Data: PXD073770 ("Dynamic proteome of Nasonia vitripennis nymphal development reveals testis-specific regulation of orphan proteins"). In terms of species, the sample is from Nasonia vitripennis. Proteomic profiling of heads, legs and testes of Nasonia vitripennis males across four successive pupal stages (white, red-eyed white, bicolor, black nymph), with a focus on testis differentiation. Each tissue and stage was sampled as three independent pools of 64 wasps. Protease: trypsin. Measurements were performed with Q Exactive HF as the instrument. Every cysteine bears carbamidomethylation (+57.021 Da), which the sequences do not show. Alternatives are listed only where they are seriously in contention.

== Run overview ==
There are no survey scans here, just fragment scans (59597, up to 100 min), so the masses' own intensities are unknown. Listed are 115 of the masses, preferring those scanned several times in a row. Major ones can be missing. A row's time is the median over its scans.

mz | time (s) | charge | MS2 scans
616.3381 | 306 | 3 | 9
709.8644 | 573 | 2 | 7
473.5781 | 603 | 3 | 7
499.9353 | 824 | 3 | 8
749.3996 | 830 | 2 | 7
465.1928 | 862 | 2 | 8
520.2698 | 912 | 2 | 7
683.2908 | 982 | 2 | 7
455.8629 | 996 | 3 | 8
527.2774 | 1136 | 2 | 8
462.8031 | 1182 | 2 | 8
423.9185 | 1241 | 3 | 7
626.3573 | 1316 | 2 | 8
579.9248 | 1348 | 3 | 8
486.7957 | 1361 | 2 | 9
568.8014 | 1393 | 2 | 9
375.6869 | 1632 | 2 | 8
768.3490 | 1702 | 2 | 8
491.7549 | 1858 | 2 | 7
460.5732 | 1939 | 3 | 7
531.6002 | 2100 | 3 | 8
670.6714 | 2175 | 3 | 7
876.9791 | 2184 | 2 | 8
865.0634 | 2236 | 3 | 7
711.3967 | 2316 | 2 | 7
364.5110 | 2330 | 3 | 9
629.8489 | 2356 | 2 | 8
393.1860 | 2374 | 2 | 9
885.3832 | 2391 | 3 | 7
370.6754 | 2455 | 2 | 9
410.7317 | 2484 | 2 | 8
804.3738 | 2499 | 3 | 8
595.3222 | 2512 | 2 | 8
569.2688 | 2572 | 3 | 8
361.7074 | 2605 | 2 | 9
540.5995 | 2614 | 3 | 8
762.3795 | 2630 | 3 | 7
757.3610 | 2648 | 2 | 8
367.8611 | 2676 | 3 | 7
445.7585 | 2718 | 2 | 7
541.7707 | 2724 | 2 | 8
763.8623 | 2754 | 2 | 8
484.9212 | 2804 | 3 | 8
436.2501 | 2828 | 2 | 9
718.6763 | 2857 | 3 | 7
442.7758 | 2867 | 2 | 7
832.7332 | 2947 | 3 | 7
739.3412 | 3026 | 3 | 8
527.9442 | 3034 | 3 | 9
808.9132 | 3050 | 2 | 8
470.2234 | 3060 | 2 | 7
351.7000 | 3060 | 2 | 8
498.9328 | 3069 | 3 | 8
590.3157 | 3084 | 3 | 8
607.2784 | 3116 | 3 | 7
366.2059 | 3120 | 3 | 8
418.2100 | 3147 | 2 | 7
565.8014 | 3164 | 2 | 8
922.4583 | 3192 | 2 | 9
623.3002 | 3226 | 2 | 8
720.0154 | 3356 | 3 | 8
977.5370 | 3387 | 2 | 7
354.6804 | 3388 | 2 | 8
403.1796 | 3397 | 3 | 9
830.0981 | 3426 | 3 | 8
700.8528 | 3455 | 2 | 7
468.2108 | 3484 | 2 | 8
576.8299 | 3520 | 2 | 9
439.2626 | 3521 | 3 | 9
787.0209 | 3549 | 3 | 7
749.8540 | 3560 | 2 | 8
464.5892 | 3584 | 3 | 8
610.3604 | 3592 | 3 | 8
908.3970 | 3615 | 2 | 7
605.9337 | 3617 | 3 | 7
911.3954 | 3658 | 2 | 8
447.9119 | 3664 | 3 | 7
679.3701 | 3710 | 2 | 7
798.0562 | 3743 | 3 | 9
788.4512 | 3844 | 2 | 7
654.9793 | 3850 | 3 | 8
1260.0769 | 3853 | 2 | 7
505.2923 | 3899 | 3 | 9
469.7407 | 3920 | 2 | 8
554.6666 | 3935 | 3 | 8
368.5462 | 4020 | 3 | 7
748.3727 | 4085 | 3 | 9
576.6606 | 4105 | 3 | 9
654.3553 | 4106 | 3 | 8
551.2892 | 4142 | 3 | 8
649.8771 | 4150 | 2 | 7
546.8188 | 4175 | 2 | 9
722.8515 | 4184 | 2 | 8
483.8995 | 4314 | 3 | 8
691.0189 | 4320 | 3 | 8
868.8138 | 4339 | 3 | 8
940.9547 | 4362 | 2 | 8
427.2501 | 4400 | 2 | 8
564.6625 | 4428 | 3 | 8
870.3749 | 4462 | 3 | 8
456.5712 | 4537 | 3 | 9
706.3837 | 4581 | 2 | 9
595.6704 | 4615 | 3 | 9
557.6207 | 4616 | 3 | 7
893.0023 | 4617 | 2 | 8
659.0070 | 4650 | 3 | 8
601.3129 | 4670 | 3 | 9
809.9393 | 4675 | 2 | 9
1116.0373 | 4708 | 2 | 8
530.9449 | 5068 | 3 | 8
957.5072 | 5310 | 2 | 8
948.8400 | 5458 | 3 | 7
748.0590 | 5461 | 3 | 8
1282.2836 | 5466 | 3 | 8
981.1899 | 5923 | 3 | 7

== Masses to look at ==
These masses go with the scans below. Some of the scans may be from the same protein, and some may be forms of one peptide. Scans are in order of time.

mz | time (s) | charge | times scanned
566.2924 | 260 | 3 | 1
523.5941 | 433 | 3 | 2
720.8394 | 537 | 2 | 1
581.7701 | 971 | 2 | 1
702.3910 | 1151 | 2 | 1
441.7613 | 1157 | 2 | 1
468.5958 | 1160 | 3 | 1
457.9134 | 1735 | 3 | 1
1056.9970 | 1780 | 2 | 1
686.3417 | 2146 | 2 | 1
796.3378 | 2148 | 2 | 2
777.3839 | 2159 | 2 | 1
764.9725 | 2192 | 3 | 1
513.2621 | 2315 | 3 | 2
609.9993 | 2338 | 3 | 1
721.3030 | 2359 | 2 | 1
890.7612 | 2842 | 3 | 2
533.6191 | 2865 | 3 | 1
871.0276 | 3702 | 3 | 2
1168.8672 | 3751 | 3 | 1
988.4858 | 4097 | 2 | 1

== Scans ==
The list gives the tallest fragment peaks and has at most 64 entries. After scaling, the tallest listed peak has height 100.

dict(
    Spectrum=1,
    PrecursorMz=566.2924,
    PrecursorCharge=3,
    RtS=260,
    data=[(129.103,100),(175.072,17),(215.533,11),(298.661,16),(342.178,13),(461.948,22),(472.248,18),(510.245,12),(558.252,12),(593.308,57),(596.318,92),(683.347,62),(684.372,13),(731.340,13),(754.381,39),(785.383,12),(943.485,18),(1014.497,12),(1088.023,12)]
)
Candidate: KKIEGGAGSDASPNHTK
Chance of being right: 0.90
Assigned peaks:
* 596.318 = y5
* 298.661 = y5++
* 683.347 = y6
* 342.178 = y6++
* 754.381 = y7
* 129.103 = b2++
* 943.485 = b10
* 472.248 = b10++

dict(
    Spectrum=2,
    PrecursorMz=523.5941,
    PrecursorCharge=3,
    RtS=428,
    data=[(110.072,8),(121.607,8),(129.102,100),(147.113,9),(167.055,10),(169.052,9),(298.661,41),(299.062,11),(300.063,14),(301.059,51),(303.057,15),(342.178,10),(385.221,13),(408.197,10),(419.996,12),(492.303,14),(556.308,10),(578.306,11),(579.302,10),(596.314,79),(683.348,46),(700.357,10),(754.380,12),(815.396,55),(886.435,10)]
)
Against scan 1, this peptide measures about 128.09 Da lighter. Shared peaks include scan 1's y5, y5++, y6, y6++ and y7. Shifted by that mass, divided by the ion's charge: that scan's b10 to 815.396 (b9 here), b10++ to 408.197 (b9++ here).
Candidate: KIEGGAGSDASPNHTK
Chance of being right: 0.90
Assigned peaks:
* 147.113 = y1
* 385.221 = y3
* 596.314 = y5
* 298.661 = y5++
* 683.348 = y6
* 342.178 = y6++
* 754.380 = y7
* 556.308 = b6
* 700.357 = b8
* 815.396 = b9
* 408.197 = b9++
* 886.435 = b10
* 129.102 = y1-H2O
* 578.306 = y5-H2O
* 110.072 = imm(H)

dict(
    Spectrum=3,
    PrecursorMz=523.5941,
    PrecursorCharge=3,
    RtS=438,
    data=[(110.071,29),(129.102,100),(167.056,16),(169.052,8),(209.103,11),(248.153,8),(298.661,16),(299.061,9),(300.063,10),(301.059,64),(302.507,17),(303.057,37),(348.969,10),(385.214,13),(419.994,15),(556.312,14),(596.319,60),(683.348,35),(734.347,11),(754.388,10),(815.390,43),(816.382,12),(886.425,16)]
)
Same precursor as scan 2 and at about the same time. The peaks in common include that scan's b6, b9, b10, y3, y5, y5++, y6 and y7.
Candidate: KIEGGAGSDASPNHTK
Chance of being right: 0.90
Assigned peaks:
* 385.214 = y3
* 596.319 = y5
* 298.661 = y5++
* 683.348 = y6
* 754.388 = y7
* 556.312 = b6
* 815.390 = b9
* 886.425 = b10
* 129.102 = y1-H2O
* 110.071 = imm(H)

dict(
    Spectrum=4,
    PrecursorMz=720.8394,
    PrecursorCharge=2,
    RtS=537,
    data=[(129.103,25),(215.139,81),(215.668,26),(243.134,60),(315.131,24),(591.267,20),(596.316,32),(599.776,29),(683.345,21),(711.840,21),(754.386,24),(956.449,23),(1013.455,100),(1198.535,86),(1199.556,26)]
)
Compared with scan 2, this peptide measures about 128.10 Da lighter. Recurring here: scan 2's y5, y6 and y7.
Candidate: IEGGAGSDASPNHTK
Chance of being right: 0.90
Assigned peaks:
* 596.316 = y5
* 683.345 = y6
* 754.386 = y7
* 956.449 = y9
* 1013.455 = y10
* 1198.535 = y13
* 599.776 = y13++
* 243.134 = b2
* 129.103 = y1-H2O
* 591.267 = y13-NH3++
* 215.139 = a2
* 711.840 = precursor-H2O++
* 315.131 = int(EGGA)

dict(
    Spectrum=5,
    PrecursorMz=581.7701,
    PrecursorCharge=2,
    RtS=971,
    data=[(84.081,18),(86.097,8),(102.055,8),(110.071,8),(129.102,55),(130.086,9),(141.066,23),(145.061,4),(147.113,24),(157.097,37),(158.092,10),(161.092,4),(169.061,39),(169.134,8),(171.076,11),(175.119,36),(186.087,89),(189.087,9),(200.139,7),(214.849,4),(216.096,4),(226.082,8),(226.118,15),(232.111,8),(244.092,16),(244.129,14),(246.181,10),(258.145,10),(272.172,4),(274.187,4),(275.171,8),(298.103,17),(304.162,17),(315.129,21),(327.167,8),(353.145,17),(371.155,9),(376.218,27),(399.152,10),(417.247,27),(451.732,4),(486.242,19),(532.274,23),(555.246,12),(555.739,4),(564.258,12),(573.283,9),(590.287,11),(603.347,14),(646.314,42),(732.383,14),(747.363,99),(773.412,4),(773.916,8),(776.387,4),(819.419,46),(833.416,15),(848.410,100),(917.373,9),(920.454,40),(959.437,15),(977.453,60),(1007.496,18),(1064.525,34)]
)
Candidate: ANETTNDIER
Chance of being right: 0.99
Assigned peaks:
* 175.119 = y1
* 304.162 = y2
* 417.247 = y3
* 532.274 = y4
* 646.314 = y5
* 747.363 = y6
* 848.410 = y7
* 977.453 = y8
* 186.087 = b2
* 315.129 = b3
* 959.437 = y8-H2O
* 169.061 = b2-NH3
* 298.103 = b3-NH3
* 399.152 = b4-NH3
* 158.092 = a2
* 216.096 = int(TN)
* 226.082 = int(NE-H2O)
* 244.092 = int(NE)
* 86.097 = imm(L/I)
* 102.055 = imm(E)

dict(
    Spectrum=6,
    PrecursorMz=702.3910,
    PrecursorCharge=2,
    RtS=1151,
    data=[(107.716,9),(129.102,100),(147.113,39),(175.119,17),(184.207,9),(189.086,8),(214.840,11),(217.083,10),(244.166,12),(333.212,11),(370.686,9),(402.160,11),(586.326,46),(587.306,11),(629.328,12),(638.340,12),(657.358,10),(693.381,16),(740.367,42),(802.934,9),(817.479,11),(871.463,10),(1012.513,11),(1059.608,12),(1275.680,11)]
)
Candidate: KSELEKENISVK
Chance of being right: 0.90
Assigned peaks:
* 147.113 = y1
* 333.212 = y3
* 817.479 = y7
* 1059.608 = y9
* 1275.680 = y11
* 638.340 = y11++
* 587.306 = b5
* 629.328 = b11++
* 129.102 = y1-H2O
* 693.381 = precursor-H2O++

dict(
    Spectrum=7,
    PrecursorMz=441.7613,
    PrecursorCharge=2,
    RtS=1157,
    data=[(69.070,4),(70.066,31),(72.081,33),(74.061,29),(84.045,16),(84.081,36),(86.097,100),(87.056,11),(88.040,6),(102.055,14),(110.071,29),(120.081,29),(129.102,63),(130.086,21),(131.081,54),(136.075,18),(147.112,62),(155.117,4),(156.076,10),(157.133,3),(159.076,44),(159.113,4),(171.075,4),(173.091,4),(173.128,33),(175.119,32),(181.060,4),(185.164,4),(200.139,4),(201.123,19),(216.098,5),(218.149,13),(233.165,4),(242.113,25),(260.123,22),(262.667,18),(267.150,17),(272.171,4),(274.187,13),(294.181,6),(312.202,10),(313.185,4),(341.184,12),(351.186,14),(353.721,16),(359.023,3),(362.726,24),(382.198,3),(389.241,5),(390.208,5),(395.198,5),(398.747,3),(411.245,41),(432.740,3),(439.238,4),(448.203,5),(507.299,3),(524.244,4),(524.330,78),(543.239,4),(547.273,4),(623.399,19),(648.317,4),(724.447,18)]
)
Candidate: SATVLHVR
Chance of being right: 0.99
Assigned peaks:
* 175.119 = y1
* 274.187 = y2
* 411.245 = y3
* 524.330 = y4
* 262.667 = y4++
* 623.399 = y5
* 312.202 = y5++
* 724.447 = y6
* 362.726 = y6++
* 159.076 = b2
* 260.123 = b3
* 507.299 = y4-NH3
* 353.721 = y6-H2O++
* 389.241 = y7-H2O++
* 242.113 = b3-H2O
* 341.184 = b4-H2O
* 131.081 = a2
* 173.091 = int(AT)
* 173.128 = int(TV-CO)
* 201.123 = int(TV)
* 72.081 = imm(V)
* 74.061 = imm(T)
* 86.097 = imm(L/I)
* 110.071 = imm(H)

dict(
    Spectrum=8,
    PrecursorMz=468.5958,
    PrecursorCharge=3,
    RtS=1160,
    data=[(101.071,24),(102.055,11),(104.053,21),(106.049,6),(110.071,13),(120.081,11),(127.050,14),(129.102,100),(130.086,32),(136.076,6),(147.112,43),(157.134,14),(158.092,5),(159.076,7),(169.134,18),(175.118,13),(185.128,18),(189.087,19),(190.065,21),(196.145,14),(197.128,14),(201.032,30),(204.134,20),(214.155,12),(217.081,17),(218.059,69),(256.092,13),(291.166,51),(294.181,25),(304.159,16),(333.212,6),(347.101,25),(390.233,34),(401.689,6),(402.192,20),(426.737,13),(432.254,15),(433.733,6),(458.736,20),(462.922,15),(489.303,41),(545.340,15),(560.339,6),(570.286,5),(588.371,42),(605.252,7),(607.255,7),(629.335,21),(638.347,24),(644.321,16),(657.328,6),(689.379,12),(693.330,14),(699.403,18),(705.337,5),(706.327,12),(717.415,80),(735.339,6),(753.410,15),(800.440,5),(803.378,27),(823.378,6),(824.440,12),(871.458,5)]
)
The same neutral mass as scan 6, at another charge and at about the same time. The peaks in common include scan 6's b11++, y1, y3 and y11++.
Candidate: KSELEKENISVK
Chance of being right: 0.90
Assigned peaks:
* 147.112 = y1
* 333.212 = y3
* 560.339 = y5
* 689.379 = y6
* 638.347 = y11++
* 629.335 = b11++
* 129.102 = y1-H2O
* 130.086 = y1-NH3
* 462.922 = precursor-NH3+++
* 102.055 = imm(E)
Apparently also in the isolation window: GCEVVVSGK [z=2] - y2 204.134, b2 218.059, y3 291.166, b3 347.101, y4 390.233, y5 489.303, y6 588.371, y7 717.415

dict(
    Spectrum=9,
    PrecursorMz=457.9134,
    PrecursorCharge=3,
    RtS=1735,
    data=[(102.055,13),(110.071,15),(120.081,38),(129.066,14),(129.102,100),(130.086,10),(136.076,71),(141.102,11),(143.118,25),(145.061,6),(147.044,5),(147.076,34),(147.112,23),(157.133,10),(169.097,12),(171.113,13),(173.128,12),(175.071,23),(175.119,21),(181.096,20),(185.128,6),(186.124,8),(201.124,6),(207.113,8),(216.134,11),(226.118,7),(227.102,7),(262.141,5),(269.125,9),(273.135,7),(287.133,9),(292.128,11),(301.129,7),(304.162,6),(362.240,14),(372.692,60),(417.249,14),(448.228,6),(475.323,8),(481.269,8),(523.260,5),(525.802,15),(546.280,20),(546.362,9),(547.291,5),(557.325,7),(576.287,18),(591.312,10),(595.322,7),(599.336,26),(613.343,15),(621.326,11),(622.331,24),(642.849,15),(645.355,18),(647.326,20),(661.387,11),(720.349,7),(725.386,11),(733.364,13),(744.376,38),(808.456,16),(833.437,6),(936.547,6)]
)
Candidate: SSFNKFDALSKK
Chance of being right: 0.99
Assigned peaks:
* 147.112 = y1
* 362.240 = y3
* 475.323 = y4
* 546.362 = y5
* 661.387 = y6
* 808.456 = y7
* 936.547 = y8
* 525.802 = y9++
* 599.336 = y10++
* 642.849 = y11++
* 175.071 = b2
* 129.102 = y1-H2O
* 130.086 = y1-NH3
* 147.076 = a2
* 120.081 = imm(F)

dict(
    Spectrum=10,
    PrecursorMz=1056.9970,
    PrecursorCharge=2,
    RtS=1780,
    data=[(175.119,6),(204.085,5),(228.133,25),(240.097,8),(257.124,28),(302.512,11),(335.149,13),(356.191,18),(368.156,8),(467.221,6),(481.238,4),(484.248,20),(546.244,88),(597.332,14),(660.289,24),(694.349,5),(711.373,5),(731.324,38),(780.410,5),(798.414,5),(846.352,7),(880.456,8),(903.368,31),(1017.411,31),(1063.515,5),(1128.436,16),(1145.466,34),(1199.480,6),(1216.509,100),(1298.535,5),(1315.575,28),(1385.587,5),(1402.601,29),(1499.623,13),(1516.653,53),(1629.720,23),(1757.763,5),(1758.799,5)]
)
Candidate: VQQQLNSVAQNGDANPNCR
Chance of being right: 0.99
Assigned peaks:
* 175.119 = y1
* 335.149 = y2
* 546.244 = y4
* 660.289 = y5
* 731.324 = y6
* 846.352 = y7
* 903.368 = y8
* 1017.411 = y9
* 1145.466 = y10
* 1216.509 = y11
* 1315.575 = y12
* 1402.601 = y13
* 1516.653 = y14
* 1629.720 = y15
* 228.133 = b2
* 356.191 = b3
* 484.248 = b4
* 597.332 = b5
* 711.373 = b6
* 798.414 = b7
* 1128.436 = y10-NH3
* 1199.480 = y11-NH3
* 1298.535 = y12-NH3
* 1385.587 = y13-NH3
* 1499.623 = y14-NH3
* 467.221 = b4-NH3
* 694.349 = b6-NH3
* 880.456 = b8-NH3
* 257.124 = int(QQ)

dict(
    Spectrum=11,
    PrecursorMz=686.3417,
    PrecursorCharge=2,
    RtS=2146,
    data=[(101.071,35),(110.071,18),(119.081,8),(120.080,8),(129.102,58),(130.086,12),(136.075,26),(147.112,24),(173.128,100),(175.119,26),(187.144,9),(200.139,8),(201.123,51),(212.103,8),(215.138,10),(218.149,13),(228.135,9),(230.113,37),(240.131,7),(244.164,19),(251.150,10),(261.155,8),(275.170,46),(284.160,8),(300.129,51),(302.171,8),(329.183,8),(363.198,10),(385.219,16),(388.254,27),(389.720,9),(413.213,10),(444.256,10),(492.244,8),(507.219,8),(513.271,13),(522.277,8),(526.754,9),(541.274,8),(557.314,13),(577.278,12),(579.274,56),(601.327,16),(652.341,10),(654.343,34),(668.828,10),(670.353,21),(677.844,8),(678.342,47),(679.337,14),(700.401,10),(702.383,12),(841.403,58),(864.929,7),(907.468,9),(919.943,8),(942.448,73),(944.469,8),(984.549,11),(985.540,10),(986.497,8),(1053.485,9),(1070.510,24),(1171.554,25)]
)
Candidate: SLTQTYVSETSR
Chance of being right: 0.99
Assigned peaks:
* 175.119 = y1
* 363.198 = y3
* 492.244 = y4
* 579.274 = y5
* 678.342 = y6
* 841.403 = y7
* 942.448 = y8
* 1070.510 = y9
* 1171.554 = y10
* 201.123 = b2
* 302.171 = b3
* 1053.485 = y9-NH3
* 526.754 = y9-H2O++
* 577.278 = y10-H2O++
* 284.160 = b3-H2O
* 513.271 = b5-H2O
* 173.128 = a2
* 187.144 = int(LT-CO)
* 212.103 = int(TQ-H2O)
* 215.138 = int(LT)
* 230.113 = int(TQ)
* 101.071 = imm(Q)
* 136.075 = imm(Y)

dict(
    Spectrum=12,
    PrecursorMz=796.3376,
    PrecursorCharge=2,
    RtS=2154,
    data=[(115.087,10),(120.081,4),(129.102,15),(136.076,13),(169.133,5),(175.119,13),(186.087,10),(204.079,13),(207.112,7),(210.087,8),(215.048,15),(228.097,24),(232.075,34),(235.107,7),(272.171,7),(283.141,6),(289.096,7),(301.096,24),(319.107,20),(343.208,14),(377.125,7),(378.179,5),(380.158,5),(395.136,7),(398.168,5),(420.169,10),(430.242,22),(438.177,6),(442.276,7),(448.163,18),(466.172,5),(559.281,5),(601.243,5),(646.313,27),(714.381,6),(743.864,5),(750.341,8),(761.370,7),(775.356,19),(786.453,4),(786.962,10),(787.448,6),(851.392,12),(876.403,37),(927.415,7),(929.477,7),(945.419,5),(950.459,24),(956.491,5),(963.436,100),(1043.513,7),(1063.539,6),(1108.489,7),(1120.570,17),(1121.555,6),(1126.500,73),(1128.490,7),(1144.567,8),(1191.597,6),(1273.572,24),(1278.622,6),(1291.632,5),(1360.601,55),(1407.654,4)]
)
Candidate: ACSFYSTESESPAR
Chance of being right: 0.99
Assigned peaks:
* 175.119 = y1
* 343.208 = y3
* 430.242 = y4
* 559.281 = y5
* 646.313 = y6
* 775.356 = y7
* 876.403 = y8
* 963.436 = y9
* 1126.500 = y10
* 1273.572 = y11
* 1360.601 = y12
* 232.075 = b2
* 319.107 = b3
* 466.172 = b4
* 945.419 = y9-H2O
* 1108.489 = y10-H2O
* 301.096 = b3-H2O
* 448.163 = b4-H2O
* 204.079 = a2
* 438.177 = a4
* 207.112 = int(SF-CO)
* 235.107 = int(SF)
* 377.125 = int(CSF-H2O)
* 380.158 = int(SFY-H2O)
* 395.136 = int(CSF)
* 398.168 = int(SFY)
* 120.081 = imm(F)
* 136.076 = imm(Y)

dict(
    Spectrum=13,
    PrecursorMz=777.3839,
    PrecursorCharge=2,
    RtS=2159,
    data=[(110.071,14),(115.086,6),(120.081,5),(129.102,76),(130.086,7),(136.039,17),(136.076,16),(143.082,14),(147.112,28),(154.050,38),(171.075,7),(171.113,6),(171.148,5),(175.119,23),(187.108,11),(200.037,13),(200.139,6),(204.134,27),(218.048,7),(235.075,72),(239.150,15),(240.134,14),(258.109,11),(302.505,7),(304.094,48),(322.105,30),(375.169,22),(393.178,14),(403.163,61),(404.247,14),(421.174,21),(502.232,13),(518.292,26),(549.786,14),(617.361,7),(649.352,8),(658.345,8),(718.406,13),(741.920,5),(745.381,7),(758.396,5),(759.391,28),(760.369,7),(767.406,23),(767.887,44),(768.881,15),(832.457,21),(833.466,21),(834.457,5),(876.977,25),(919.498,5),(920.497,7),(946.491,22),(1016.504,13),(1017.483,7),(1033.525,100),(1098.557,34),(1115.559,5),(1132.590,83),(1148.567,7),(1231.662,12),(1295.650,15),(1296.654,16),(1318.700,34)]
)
Candidate: SM[+15.9949]SVVSNNTVNSLGK as its M+1 isotope
Chance of being right: 0.99
Assigned peaks:
* 147.112 = y1
* 204.134 = y2
* 404.247 = y4
* 518.292 = y5
* 617.361 = y6
* 718.406 = y7
* 832.457 = y8
* 946.491 = y9
* 1033.525 = y10
* 1132.590 = y11
* 1231.662 = y12
* 1318.700 = y13
* 235.075 = b2
* 322.105 = b3
* 421.174 = b4
* 129.102 = y1-H2O
* 130.086 = y1-NH3
* 187.108 = y2-NH3
* 1016.504 = y10-NH3
* 1115.559 = y11-NH3
* 171.075 = b2-CH4SO
* 258.109 = b3-CH4SO
* 304.094 = b3-H2O
* 403.163 = b4-H2O
* 502.232 = b5-H2O
* 393.178 = a4
* 171.113 = int(LG)
* 833.466 = y8 iso1

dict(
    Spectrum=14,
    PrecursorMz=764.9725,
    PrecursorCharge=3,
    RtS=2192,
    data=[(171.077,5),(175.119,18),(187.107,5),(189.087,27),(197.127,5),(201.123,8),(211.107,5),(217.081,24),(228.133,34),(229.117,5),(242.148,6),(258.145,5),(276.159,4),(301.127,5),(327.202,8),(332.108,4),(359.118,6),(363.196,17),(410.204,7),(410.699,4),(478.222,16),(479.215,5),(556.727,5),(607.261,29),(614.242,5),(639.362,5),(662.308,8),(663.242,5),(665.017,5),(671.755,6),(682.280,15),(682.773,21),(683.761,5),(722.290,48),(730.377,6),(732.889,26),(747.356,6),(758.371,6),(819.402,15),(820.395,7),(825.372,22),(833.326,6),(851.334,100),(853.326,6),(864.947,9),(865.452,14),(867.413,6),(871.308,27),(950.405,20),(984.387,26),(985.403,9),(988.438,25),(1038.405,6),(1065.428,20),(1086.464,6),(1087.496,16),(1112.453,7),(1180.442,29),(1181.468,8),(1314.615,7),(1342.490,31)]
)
Candidate: SEDDTHADIQDDVEDEDSTR as its M+1 isotope
Chance of being right: 0.99
Assigned peaks:
* 175.119 = y1
* 363.196 = y3
* 478.222 = y4
* 607.261 = y5
* 722.290 = y6
* 851.334 = y7
* 950.405 = y8
* 1065.428 = y9
* 1180.442 = y10
* 1038.405 = y18++
* 217.081 = b2
* 332.108 = b3
* 871.308 = b8
* 984.387 = b9
* 1112.453 = b10
* 556.727 = b10++
* 614.242 = b11++
* 1342.490 = b12
* 671.755 = b12++
* 833.326 = y7-H2O
* 663.242 = b12-NH3++
* 189.087 = a2
* 201.123 = int(DI-CO)
* 229.117 = int(DI)
* 242.148 = int(IQ)
* 359.118 = int(QDD)

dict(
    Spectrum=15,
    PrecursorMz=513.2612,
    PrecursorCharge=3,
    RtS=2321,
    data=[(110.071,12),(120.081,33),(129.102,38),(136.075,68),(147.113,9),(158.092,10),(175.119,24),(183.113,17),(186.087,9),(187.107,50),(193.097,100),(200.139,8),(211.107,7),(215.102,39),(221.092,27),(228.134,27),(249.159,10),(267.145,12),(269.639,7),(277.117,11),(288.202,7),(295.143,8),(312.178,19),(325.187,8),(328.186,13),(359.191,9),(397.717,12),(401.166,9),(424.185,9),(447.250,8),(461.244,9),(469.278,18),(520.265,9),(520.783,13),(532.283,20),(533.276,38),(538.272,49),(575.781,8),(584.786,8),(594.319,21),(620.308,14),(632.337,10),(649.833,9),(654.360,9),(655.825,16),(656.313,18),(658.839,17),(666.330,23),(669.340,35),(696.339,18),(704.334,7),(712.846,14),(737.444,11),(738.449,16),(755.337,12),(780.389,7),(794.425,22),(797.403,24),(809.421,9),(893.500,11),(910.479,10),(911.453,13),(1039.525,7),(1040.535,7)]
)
Candidate: INAAEEIQHATNAR
Chance of being right: 0.99
Assigned peaks:
* 175.119 = y1
* 461.244 = y4
* 532.283 = y5
* 669.340 = y6
* 797.403 = y7
* 910.479 = y8
* 1039.525 = y9
* 520.265 = y9++
* 584.786 = y10++
* 620.308 = y11++
* 655.825 = y12++
* 712.846 = y13++
* 228.134 = b2
* 158.092 = y1-NH3
* 575.781 = y10-H2O++
* 704.334 = y13-NH3++
* 211.107 = b2-NH3
* 200.139 = a2
* 401.166 = int(AAEE)
* 110.071 = imm(H)
* 1040.535 = y9 iso1
Apparently also in the isolation window: DVLYPAM[+15.9949]AK [z=2] - y1 147.113, b2 215.102, b3 328.186, y5 533.276, y6 696.339, y7 809.421

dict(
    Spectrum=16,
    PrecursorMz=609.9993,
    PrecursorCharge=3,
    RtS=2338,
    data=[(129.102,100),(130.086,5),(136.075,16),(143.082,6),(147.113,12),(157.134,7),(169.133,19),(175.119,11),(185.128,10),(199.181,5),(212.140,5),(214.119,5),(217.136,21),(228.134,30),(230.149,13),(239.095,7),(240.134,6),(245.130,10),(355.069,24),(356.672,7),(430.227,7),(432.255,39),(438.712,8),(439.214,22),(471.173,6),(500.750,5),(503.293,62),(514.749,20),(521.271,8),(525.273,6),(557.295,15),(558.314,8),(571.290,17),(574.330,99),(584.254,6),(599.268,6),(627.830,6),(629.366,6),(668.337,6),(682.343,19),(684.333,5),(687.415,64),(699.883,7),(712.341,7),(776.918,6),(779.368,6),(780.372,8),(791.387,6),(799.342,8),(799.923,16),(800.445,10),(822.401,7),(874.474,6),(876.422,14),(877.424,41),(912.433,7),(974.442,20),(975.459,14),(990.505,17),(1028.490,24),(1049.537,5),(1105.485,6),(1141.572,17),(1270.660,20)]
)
Candidate: TKAEKPDEEILAAGISR
Chance of being right: 0.99
Assigned peaks:
* 175.119 = y1
* 432.255 = y4
* 503.293 = y5
* 574.330 = y6
* 687.415 = y7
* 1270.660 = y12
* 699.883 = y13++
* 799.923 = y15++
* 230.149 = b2
* 430.227 = b4
* 1028.490 = b9
* 514.749 = b9++
* 1141.572 = b10
* 571.290 = b10++
* 627.830 = b11++
* 212.140 = b2-H2O
* 143.082 = int(AA)
* 157.134 = int(LA-CO)
* 185.128 = int(LA)
* 471.173 = int(PDEE)
* 584.254 = int(PDEEI)

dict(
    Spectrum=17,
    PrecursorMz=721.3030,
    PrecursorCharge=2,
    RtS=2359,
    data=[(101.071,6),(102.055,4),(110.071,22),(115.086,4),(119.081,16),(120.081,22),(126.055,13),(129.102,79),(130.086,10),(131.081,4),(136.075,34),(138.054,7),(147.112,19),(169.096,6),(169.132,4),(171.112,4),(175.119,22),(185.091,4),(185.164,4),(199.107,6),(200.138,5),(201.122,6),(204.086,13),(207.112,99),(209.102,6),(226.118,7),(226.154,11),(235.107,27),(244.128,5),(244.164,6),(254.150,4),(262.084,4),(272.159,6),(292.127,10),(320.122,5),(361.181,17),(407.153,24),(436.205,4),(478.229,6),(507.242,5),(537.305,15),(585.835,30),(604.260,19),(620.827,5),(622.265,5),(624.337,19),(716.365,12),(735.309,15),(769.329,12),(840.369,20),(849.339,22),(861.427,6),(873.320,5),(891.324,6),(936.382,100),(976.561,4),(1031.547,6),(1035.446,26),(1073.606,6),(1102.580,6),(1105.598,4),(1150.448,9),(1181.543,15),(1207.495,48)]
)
Candidate: SFGDVSNMNEGER
Chance of being right: 0.99
Assigned peaks:
* 175.119 = y1
* 361.181 = y3
* 604.260 = y5
* 735.309 = y6
* 849.339 = y7
* 936.382 = y8
* 1035.446 = y9
* 1207.495 = y11
* 235.107 = b2
* 292.127 = b3
* 407.153 = b4
* 207.112 = a2
* 320.122 = int(FGD)
* 102.055 = imm(E)
* 120.081 = imm(F)
Apparently also in the isolation window: TCGNGLAFDASDSK [z=2] - y1 147.112, b2 262.084, y4 436.205, y5 507.242, y6 622.265, y7 769.329, y8 840.369, y12 1181.543

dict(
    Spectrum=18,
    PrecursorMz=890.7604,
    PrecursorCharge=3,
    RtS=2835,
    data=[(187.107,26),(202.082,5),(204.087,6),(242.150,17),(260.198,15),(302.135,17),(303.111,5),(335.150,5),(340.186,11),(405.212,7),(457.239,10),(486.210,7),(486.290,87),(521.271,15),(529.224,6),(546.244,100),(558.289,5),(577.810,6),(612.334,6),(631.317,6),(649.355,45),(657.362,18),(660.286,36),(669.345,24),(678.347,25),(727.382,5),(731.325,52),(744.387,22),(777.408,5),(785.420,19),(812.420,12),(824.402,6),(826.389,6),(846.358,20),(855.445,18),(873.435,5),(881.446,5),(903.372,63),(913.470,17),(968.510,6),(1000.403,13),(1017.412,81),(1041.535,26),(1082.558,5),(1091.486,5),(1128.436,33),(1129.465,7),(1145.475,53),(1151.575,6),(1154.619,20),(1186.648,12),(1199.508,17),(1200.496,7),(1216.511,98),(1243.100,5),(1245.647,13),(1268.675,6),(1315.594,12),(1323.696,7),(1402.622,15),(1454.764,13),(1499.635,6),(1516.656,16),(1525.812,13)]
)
Relative to scan 10, this peptide measures about 557.28 Da heavier. Recurring here: that scan's y7, y8, y9, y10, y11, y12, y13 and y14. Shifted by that mass: scan 10's b2 to 785.420 (b8 here), b3 to 913.470 (b9 here), b4 to 1041.535 (b10 here), b5 to 1154.619 (b11 here), b6 to 1268.675 (b12 here).
Candidate: SVDAGKVQQQLNSVAQNGDANPNCR
Chance of being right: 0.99
Assigned peaks:
* 335.150 = y2
* 546.244 = y4
* 660.286 = y5
* 731.325 = y6
* 846.358 = y7
* 903.372 = y8
* 1017.412 = y9
* 1145.475 = y10
* 1216.511 = y11
* 1315.594 = y12
* 1402.622 = y13
* 1516.656 = y14
* 187.107 = b2
* 302.135 = b3
* 558.289 = b6
* 657.362 = b7
* 785.420 = b8
* 913.470 = b9
* 457.239 = b9++
* 1041.535 = b10
* 521.271 = b10++
* 1154.619 = b11
* 577.810 = b11++
* 1268.675 = b12
* 678.347 = b13++
* 1454.764 = b14
* 1525.812 = b15
* 529.224 = y4-NH3
* 1000.403 = y9-NH3
* 1128.436 = y10-NH3
* 1199.508 = y11-NH3
* 1499.635 = y14-NH3
* 669.345 = b13-H2O++
* 202.082 = int(NS)
* 242.150 = int(QL)

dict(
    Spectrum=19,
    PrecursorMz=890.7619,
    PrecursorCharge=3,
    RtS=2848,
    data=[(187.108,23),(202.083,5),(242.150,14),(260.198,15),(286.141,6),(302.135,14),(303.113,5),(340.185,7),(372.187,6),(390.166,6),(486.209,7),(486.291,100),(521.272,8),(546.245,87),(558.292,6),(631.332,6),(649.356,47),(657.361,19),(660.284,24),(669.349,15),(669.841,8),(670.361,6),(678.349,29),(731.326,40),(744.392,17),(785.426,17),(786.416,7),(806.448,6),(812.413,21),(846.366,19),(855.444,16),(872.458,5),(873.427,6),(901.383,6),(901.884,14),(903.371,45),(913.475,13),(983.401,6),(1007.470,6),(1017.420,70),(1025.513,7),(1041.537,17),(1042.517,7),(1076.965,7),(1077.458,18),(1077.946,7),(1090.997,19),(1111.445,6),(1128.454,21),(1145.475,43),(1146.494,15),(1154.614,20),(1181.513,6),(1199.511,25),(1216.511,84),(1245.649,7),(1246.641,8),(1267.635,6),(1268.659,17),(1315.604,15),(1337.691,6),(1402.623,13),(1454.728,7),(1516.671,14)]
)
Same precursor as scan 18 and at about the same time. The peaks in common include scan 18's y7, y8, y9, y10, y11, y12, y13 and y14.
Candidate: SVDAGKVQQQLNSVAQNGDANPNCR
Chance of being right: 0.99
Assigned peaks:
* 546.245 = y4
* 660.284 = y5
* 731.326 = y6
* 846.366 = y7
* 903.371 = y8
* 1017.420 = y9
* 1145.475 = y10
* 1216.511 = y11
* 1315.604 = y12
* 1402.623 = y13
* 1516.671 = y14
* 1007.470 = y18++
* 187.108 = b2
* 302.135 = b3
* 558.292 = b6
* 657.361 = b7
* 785.426 = b8
* 913.475 = b9
* 1041.537 = b10
* 521.272 = b10++
* 1154.614 = b11
* 1268.659 = b12
* 678.349 = b13++
* 1128.454 = y10-NH3
* 1337.691 = b13-H2O
* 669.349 = b13-H2O++
* 669.841 = b13-NH3++
* 202.083 = int(NS)
* 242.150 = int(QL)
* 286.141 = int(VDA)
* 372.187 = int(DAGK)

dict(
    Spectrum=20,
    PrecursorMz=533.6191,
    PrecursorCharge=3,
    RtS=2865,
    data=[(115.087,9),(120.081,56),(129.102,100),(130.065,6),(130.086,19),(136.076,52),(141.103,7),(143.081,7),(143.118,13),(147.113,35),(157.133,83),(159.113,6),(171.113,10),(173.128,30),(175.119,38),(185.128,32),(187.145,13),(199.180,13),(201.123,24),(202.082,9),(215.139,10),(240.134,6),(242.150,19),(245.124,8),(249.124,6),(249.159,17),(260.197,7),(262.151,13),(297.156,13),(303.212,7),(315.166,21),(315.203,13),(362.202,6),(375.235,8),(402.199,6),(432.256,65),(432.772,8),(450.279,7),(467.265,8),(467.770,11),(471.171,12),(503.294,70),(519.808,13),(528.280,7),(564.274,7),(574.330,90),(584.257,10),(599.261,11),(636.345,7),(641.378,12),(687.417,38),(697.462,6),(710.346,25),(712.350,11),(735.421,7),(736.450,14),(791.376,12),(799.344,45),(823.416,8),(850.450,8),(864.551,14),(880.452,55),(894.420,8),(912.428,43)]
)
Compared with scan 16, the neutral mass is about 229.14 Da lighter. The peaks in common include that scan's y1, y4, y5, y6 and y7. Moved by the same mass: that scan's b9 to 799.344 (b7 here), b10 to 912.428 (b8 here).
Candidate: AEKPDEEILAAGISR
Chance of being right: 0.99
Assigned peaks:
* 175.119 = y1
* 262.151 = y2
* 375.235 = y3
* 432.256 = y4
* 503.294 = y5
* 574.330 = y6
* 687.417 = y7
* 799.344 = b7
* 912.428 = b8
* 245.124 = y2-NH3
* 894.420 = b8-H2O
* 471.171 = int(PDEE)
* 584.257 = int(PDEEI)
Apparently also in the isolation window: AIGLSNFNTK [z=2] - y1 147.113, b2 185.128, b3 242.150, y3 362.202, y6 710.346, y8 880.452

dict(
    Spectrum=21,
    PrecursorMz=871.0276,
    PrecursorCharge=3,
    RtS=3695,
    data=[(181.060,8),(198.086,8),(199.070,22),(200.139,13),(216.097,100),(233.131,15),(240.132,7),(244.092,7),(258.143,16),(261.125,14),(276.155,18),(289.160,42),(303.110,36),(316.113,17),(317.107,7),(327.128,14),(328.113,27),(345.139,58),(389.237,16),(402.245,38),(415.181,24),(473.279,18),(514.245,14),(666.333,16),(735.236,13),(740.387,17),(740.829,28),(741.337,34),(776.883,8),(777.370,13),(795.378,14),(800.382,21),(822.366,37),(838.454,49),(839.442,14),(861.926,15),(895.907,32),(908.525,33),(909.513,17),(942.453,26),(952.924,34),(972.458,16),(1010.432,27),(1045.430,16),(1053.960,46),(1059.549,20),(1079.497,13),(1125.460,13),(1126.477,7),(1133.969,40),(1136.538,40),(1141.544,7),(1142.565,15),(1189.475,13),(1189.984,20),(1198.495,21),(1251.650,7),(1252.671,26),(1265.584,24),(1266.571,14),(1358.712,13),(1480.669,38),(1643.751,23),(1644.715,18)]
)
Candidate: TNECSDNFYSQEGHFENYLEK
Chance of being right: 0.99
Assigned peaks:
* 276.155 = y2
* 389.237 = y3
* 666.333 = y5
* 795.378 = y6
* 942.453 = y7
* 1079.497 = y8
* 1136.538 = y9
* 1265.584 = y10
* 1480.669 = y12
* 740.829 = y12++
* 1643.751 = y13
* 822.366 = y13++
* 895.907 = y14++
* 952.924 = y15++
* 1010.432 = y16++
* 1053.960 = y17++
* 1133.969 = y18++
* 1198.495 = y19++
* 216.097 = b2
* 345.139 = b3
* 258.143 = y2-H2O
* 777.370 = y6-H2O
* 1045.430 = y17-NH3++
* 1125.460 = y18-NH3++
* 1189.475 = y19-H2O++
* 1189.984 = y19-NH3++
* 198.086 = b2-H2O
* 199.070 = b2-NH3
* 327.128 = b3-H2O
* 328.113 = b3-NH3
* 244.092 = int(NE)
* 317.107 = int(SDN)
* 741.337 = y12++ iso1

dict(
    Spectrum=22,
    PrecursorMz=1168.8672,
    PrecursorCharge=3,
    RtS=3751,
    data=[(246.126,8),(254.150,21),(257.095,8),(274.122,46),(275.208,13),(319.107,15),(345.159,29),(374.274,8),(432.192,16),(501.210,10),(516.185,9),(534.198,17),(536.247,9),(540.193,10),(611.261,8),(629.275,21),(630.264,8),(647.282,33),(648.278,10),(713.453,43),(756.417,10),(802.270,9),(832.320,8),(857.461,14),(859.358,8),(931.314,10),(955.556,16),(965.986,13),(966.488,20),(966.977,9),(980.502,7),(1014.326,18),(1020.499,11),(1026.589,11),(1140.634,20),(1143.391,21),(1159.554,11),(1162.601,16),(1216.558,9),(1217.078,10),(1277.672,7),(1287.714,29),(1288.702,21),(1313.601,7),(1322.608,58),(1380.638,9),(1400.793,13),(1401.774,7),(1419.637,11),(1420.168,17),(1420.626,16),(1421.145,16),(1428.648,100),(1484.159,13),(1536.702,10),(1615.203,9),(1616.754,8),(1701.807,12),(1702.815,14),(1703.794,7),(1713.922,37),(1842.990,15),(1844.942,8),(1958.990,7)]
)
Candidate: ICASSQPDPDDTEEDEPSEIFNANQPEIVKK as its M+2 isotope
Chance of being right: 0.99
Assigned peaks:
* 275.208 = y2
* 374.274 = y3
* 713.453 = y6
* 955.556 = y8
* 1026.589 = y9
* 1140.634 = y10
* 1287.714 = y11
* 1400.793 = y12
* 1713.922 = y15
* 857.461 = y15++
* 1842.990 = y16
* 1216.558 = y21++
* 1322.608 = y23++
* 1428.648 = y25++
* 274.122 = b2
* 345.159 = b3
* 432.192 = b4
* 647.282 = b6
* 859.358 = b8
* 756.417 = y13-H2O++
* 1313.601 = y23-H2O++
* 1419.637 = y25-H2O++
* 1420.168 = y25-NH3++
* 1484.159 = y26-NH3++
* 501.210 = b5-H2O
* 629.275 = b6-H2O
* 630.264 = b6-NH3
* 246.126 = a2
* 319.107 = int(CAS)
* 540.193 = int(PDPDD)

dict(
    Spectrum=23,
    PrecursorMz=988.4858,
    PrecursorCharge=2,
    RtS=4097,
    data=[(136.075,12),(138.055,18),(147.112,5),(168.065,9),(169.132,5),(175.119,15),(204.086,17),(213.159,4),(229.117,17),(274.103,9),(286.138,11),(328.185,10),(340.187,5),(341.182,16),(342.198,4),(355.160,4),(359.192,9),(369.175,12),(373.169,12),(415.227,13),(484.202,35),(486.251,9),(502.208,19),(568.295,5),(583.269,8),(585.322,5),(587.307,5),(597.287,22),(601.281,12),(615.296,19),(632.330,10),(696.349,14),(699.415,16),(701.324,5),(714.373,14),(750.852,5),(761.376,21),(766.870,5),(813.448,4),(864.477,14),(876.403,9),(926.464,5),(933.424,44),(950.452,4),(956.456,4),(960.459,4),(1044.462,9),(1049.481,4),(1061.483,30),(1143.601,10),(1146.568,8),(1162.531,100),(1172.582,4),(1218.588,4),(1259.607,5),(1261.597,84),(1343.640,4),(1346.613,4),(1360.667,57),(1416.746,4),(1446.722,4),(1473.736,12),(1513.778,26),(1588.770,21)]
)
Candidate: ESGIDIVVTQGDESLQER as its M+1 isotope
Chance of being right: 0.99
Assigned peaks:
* 175.119 = y1
* 632.330 = y5
* 761.376 = y6
* 876.403 = y7
* 933.424 = y8
* 1061.483 = y9
* 1162.531 = y10
* 1261.597 = y11
* 1360.667 = y12
* 1588.770 = y14
* 274.103 = b3
* 502.208 = b5
* 615.296 = b6
* 1343.640 = b13
* 1044.462 = y9-NH3
* 369.175 = b4-H2O
* 484.202 = b5-H2O
* 597.287 = b6-H2O
* 696.349 = b7-H2O
* 213.159 = int(IV)
* 229.117 = int(ID)
* 286.138 = int(GID)
* 328.185 = int(DIV)
* 373.169 = int(SGID)

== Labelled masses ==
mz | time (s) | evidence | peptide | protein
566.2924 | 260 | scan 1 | KKIEGGAGSDASPNHTK | LIM zinc-binding domain-containing protein (A0A7M7QIR6)
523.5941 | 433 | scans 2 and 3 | KIEGGAGSDASPNHTK | LIM zinc-binding domain-containing protein (A0A7M7QIR6)
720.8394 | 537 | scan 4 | IEGGAGSDASPNHTK | LIM zinc-binding domain-containing protein (A0A7M7QIR6)
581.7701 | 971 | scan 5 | ANETTNDIER | LIM zinc-binding domain-containing protein (A0A7M7QIR6)
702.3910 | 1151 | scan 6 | KSELEKENISVK | LIM zinc-binding domain-containing protein (A0A7M7QIR6)
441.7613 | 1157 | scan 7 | SATVLHVR | LIM zinc-binding domain-containing protein (A0A7M7QIR6)
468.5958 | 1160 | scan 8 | KSELEKENISVK | LIM zinc-binding domain-containing protein (A0A7M7QIR6)
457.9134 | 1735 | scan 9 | SSFNKFDALSKK | LIM zinc-binding domain-containing protein (A0A7M7QIR6)
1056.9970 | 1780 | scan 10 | VQQQLNSVAQNGDANPNCR | LIM zinc-binding domain-containing protein (A0A7M7QIR6)
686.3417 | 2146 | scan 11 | SLTQTYVSETSR | LIM zinc-binding domain-containing protein (A0A7M7QIR6)
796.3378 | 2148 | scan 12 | ACSFYSTESESPAR | LIM zinc-binding domain-containing protein (A0A7M7QIR6)
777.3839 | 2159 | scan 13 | SM[+15.9949]SVVSNNTVNSLGK as its M+1 isotope | LIM zinc-binding domain-containing protein (A0A7M7QIR6)
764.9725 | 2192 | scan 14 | SEDDTHADIQDDVEDEDSTR as its M+1 isotope | LIM zinc-binding domain-containing protein (A0A7M7QIR6)
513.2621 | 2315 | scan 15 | INAAEEIQHATNAR | LIM zinc-binding domain-containing protein (A0A7M7QIR6)
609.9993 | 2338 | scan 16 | TKAEKPDEEILAAGISR | LIM zinc-binding domain-containing protein (A0A7M7QIR6)
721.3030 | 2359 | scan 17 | SFGDVSNMNEGER | LIM zinc-binding domain-containing protein (A0A7M7QIR6)
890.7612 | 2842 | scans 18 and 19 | SVDAGKVQQQLNSVAQNGDANPNCR | LIM zinc-binding domain-containing protein (A0A7M7QIR6)
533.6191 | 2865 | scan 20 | AEKPDEEILAAGISR | LIM zinc-binding domain-containing protein (A0A7M7QIR6)
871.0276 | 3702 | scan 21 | TNECSDNFYSQEGHFENYLEK | LIM zinc-binding domain-containing protein (A0A7M7QIR6)
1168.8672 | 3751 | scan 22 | ICASSQPDPDDTEEDEPSEIFNANQPEIVKK as its M+2 isotope | LIM zinc-binding domain-containing protein (A0A7M7QIR6)
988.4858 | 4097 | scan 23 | ESGIDIVVTQGDESLQER as its M+1 isotope | LIM zinc-binding domain-containing protein (A0A7M7QIR6)

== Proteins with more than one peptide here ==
- Scans 1, 2, 3, 4, 5, 6, 7, 8, 9, 10, 11, 12, 13, 14, 15, 16, 17, 18, 19, 20, 21, 22 and 23: 20 peptides of LIM zinc-binding domain-containing protein (A0A7M7QIR6). These scans cover residues 10-24, 104-134, 317-336, 399-412, 451-489, 540-556, 565-576, 616-627, 650-662, 756-800, 917-926, 1066-1079 and 1105-1121 of its 1511 residues.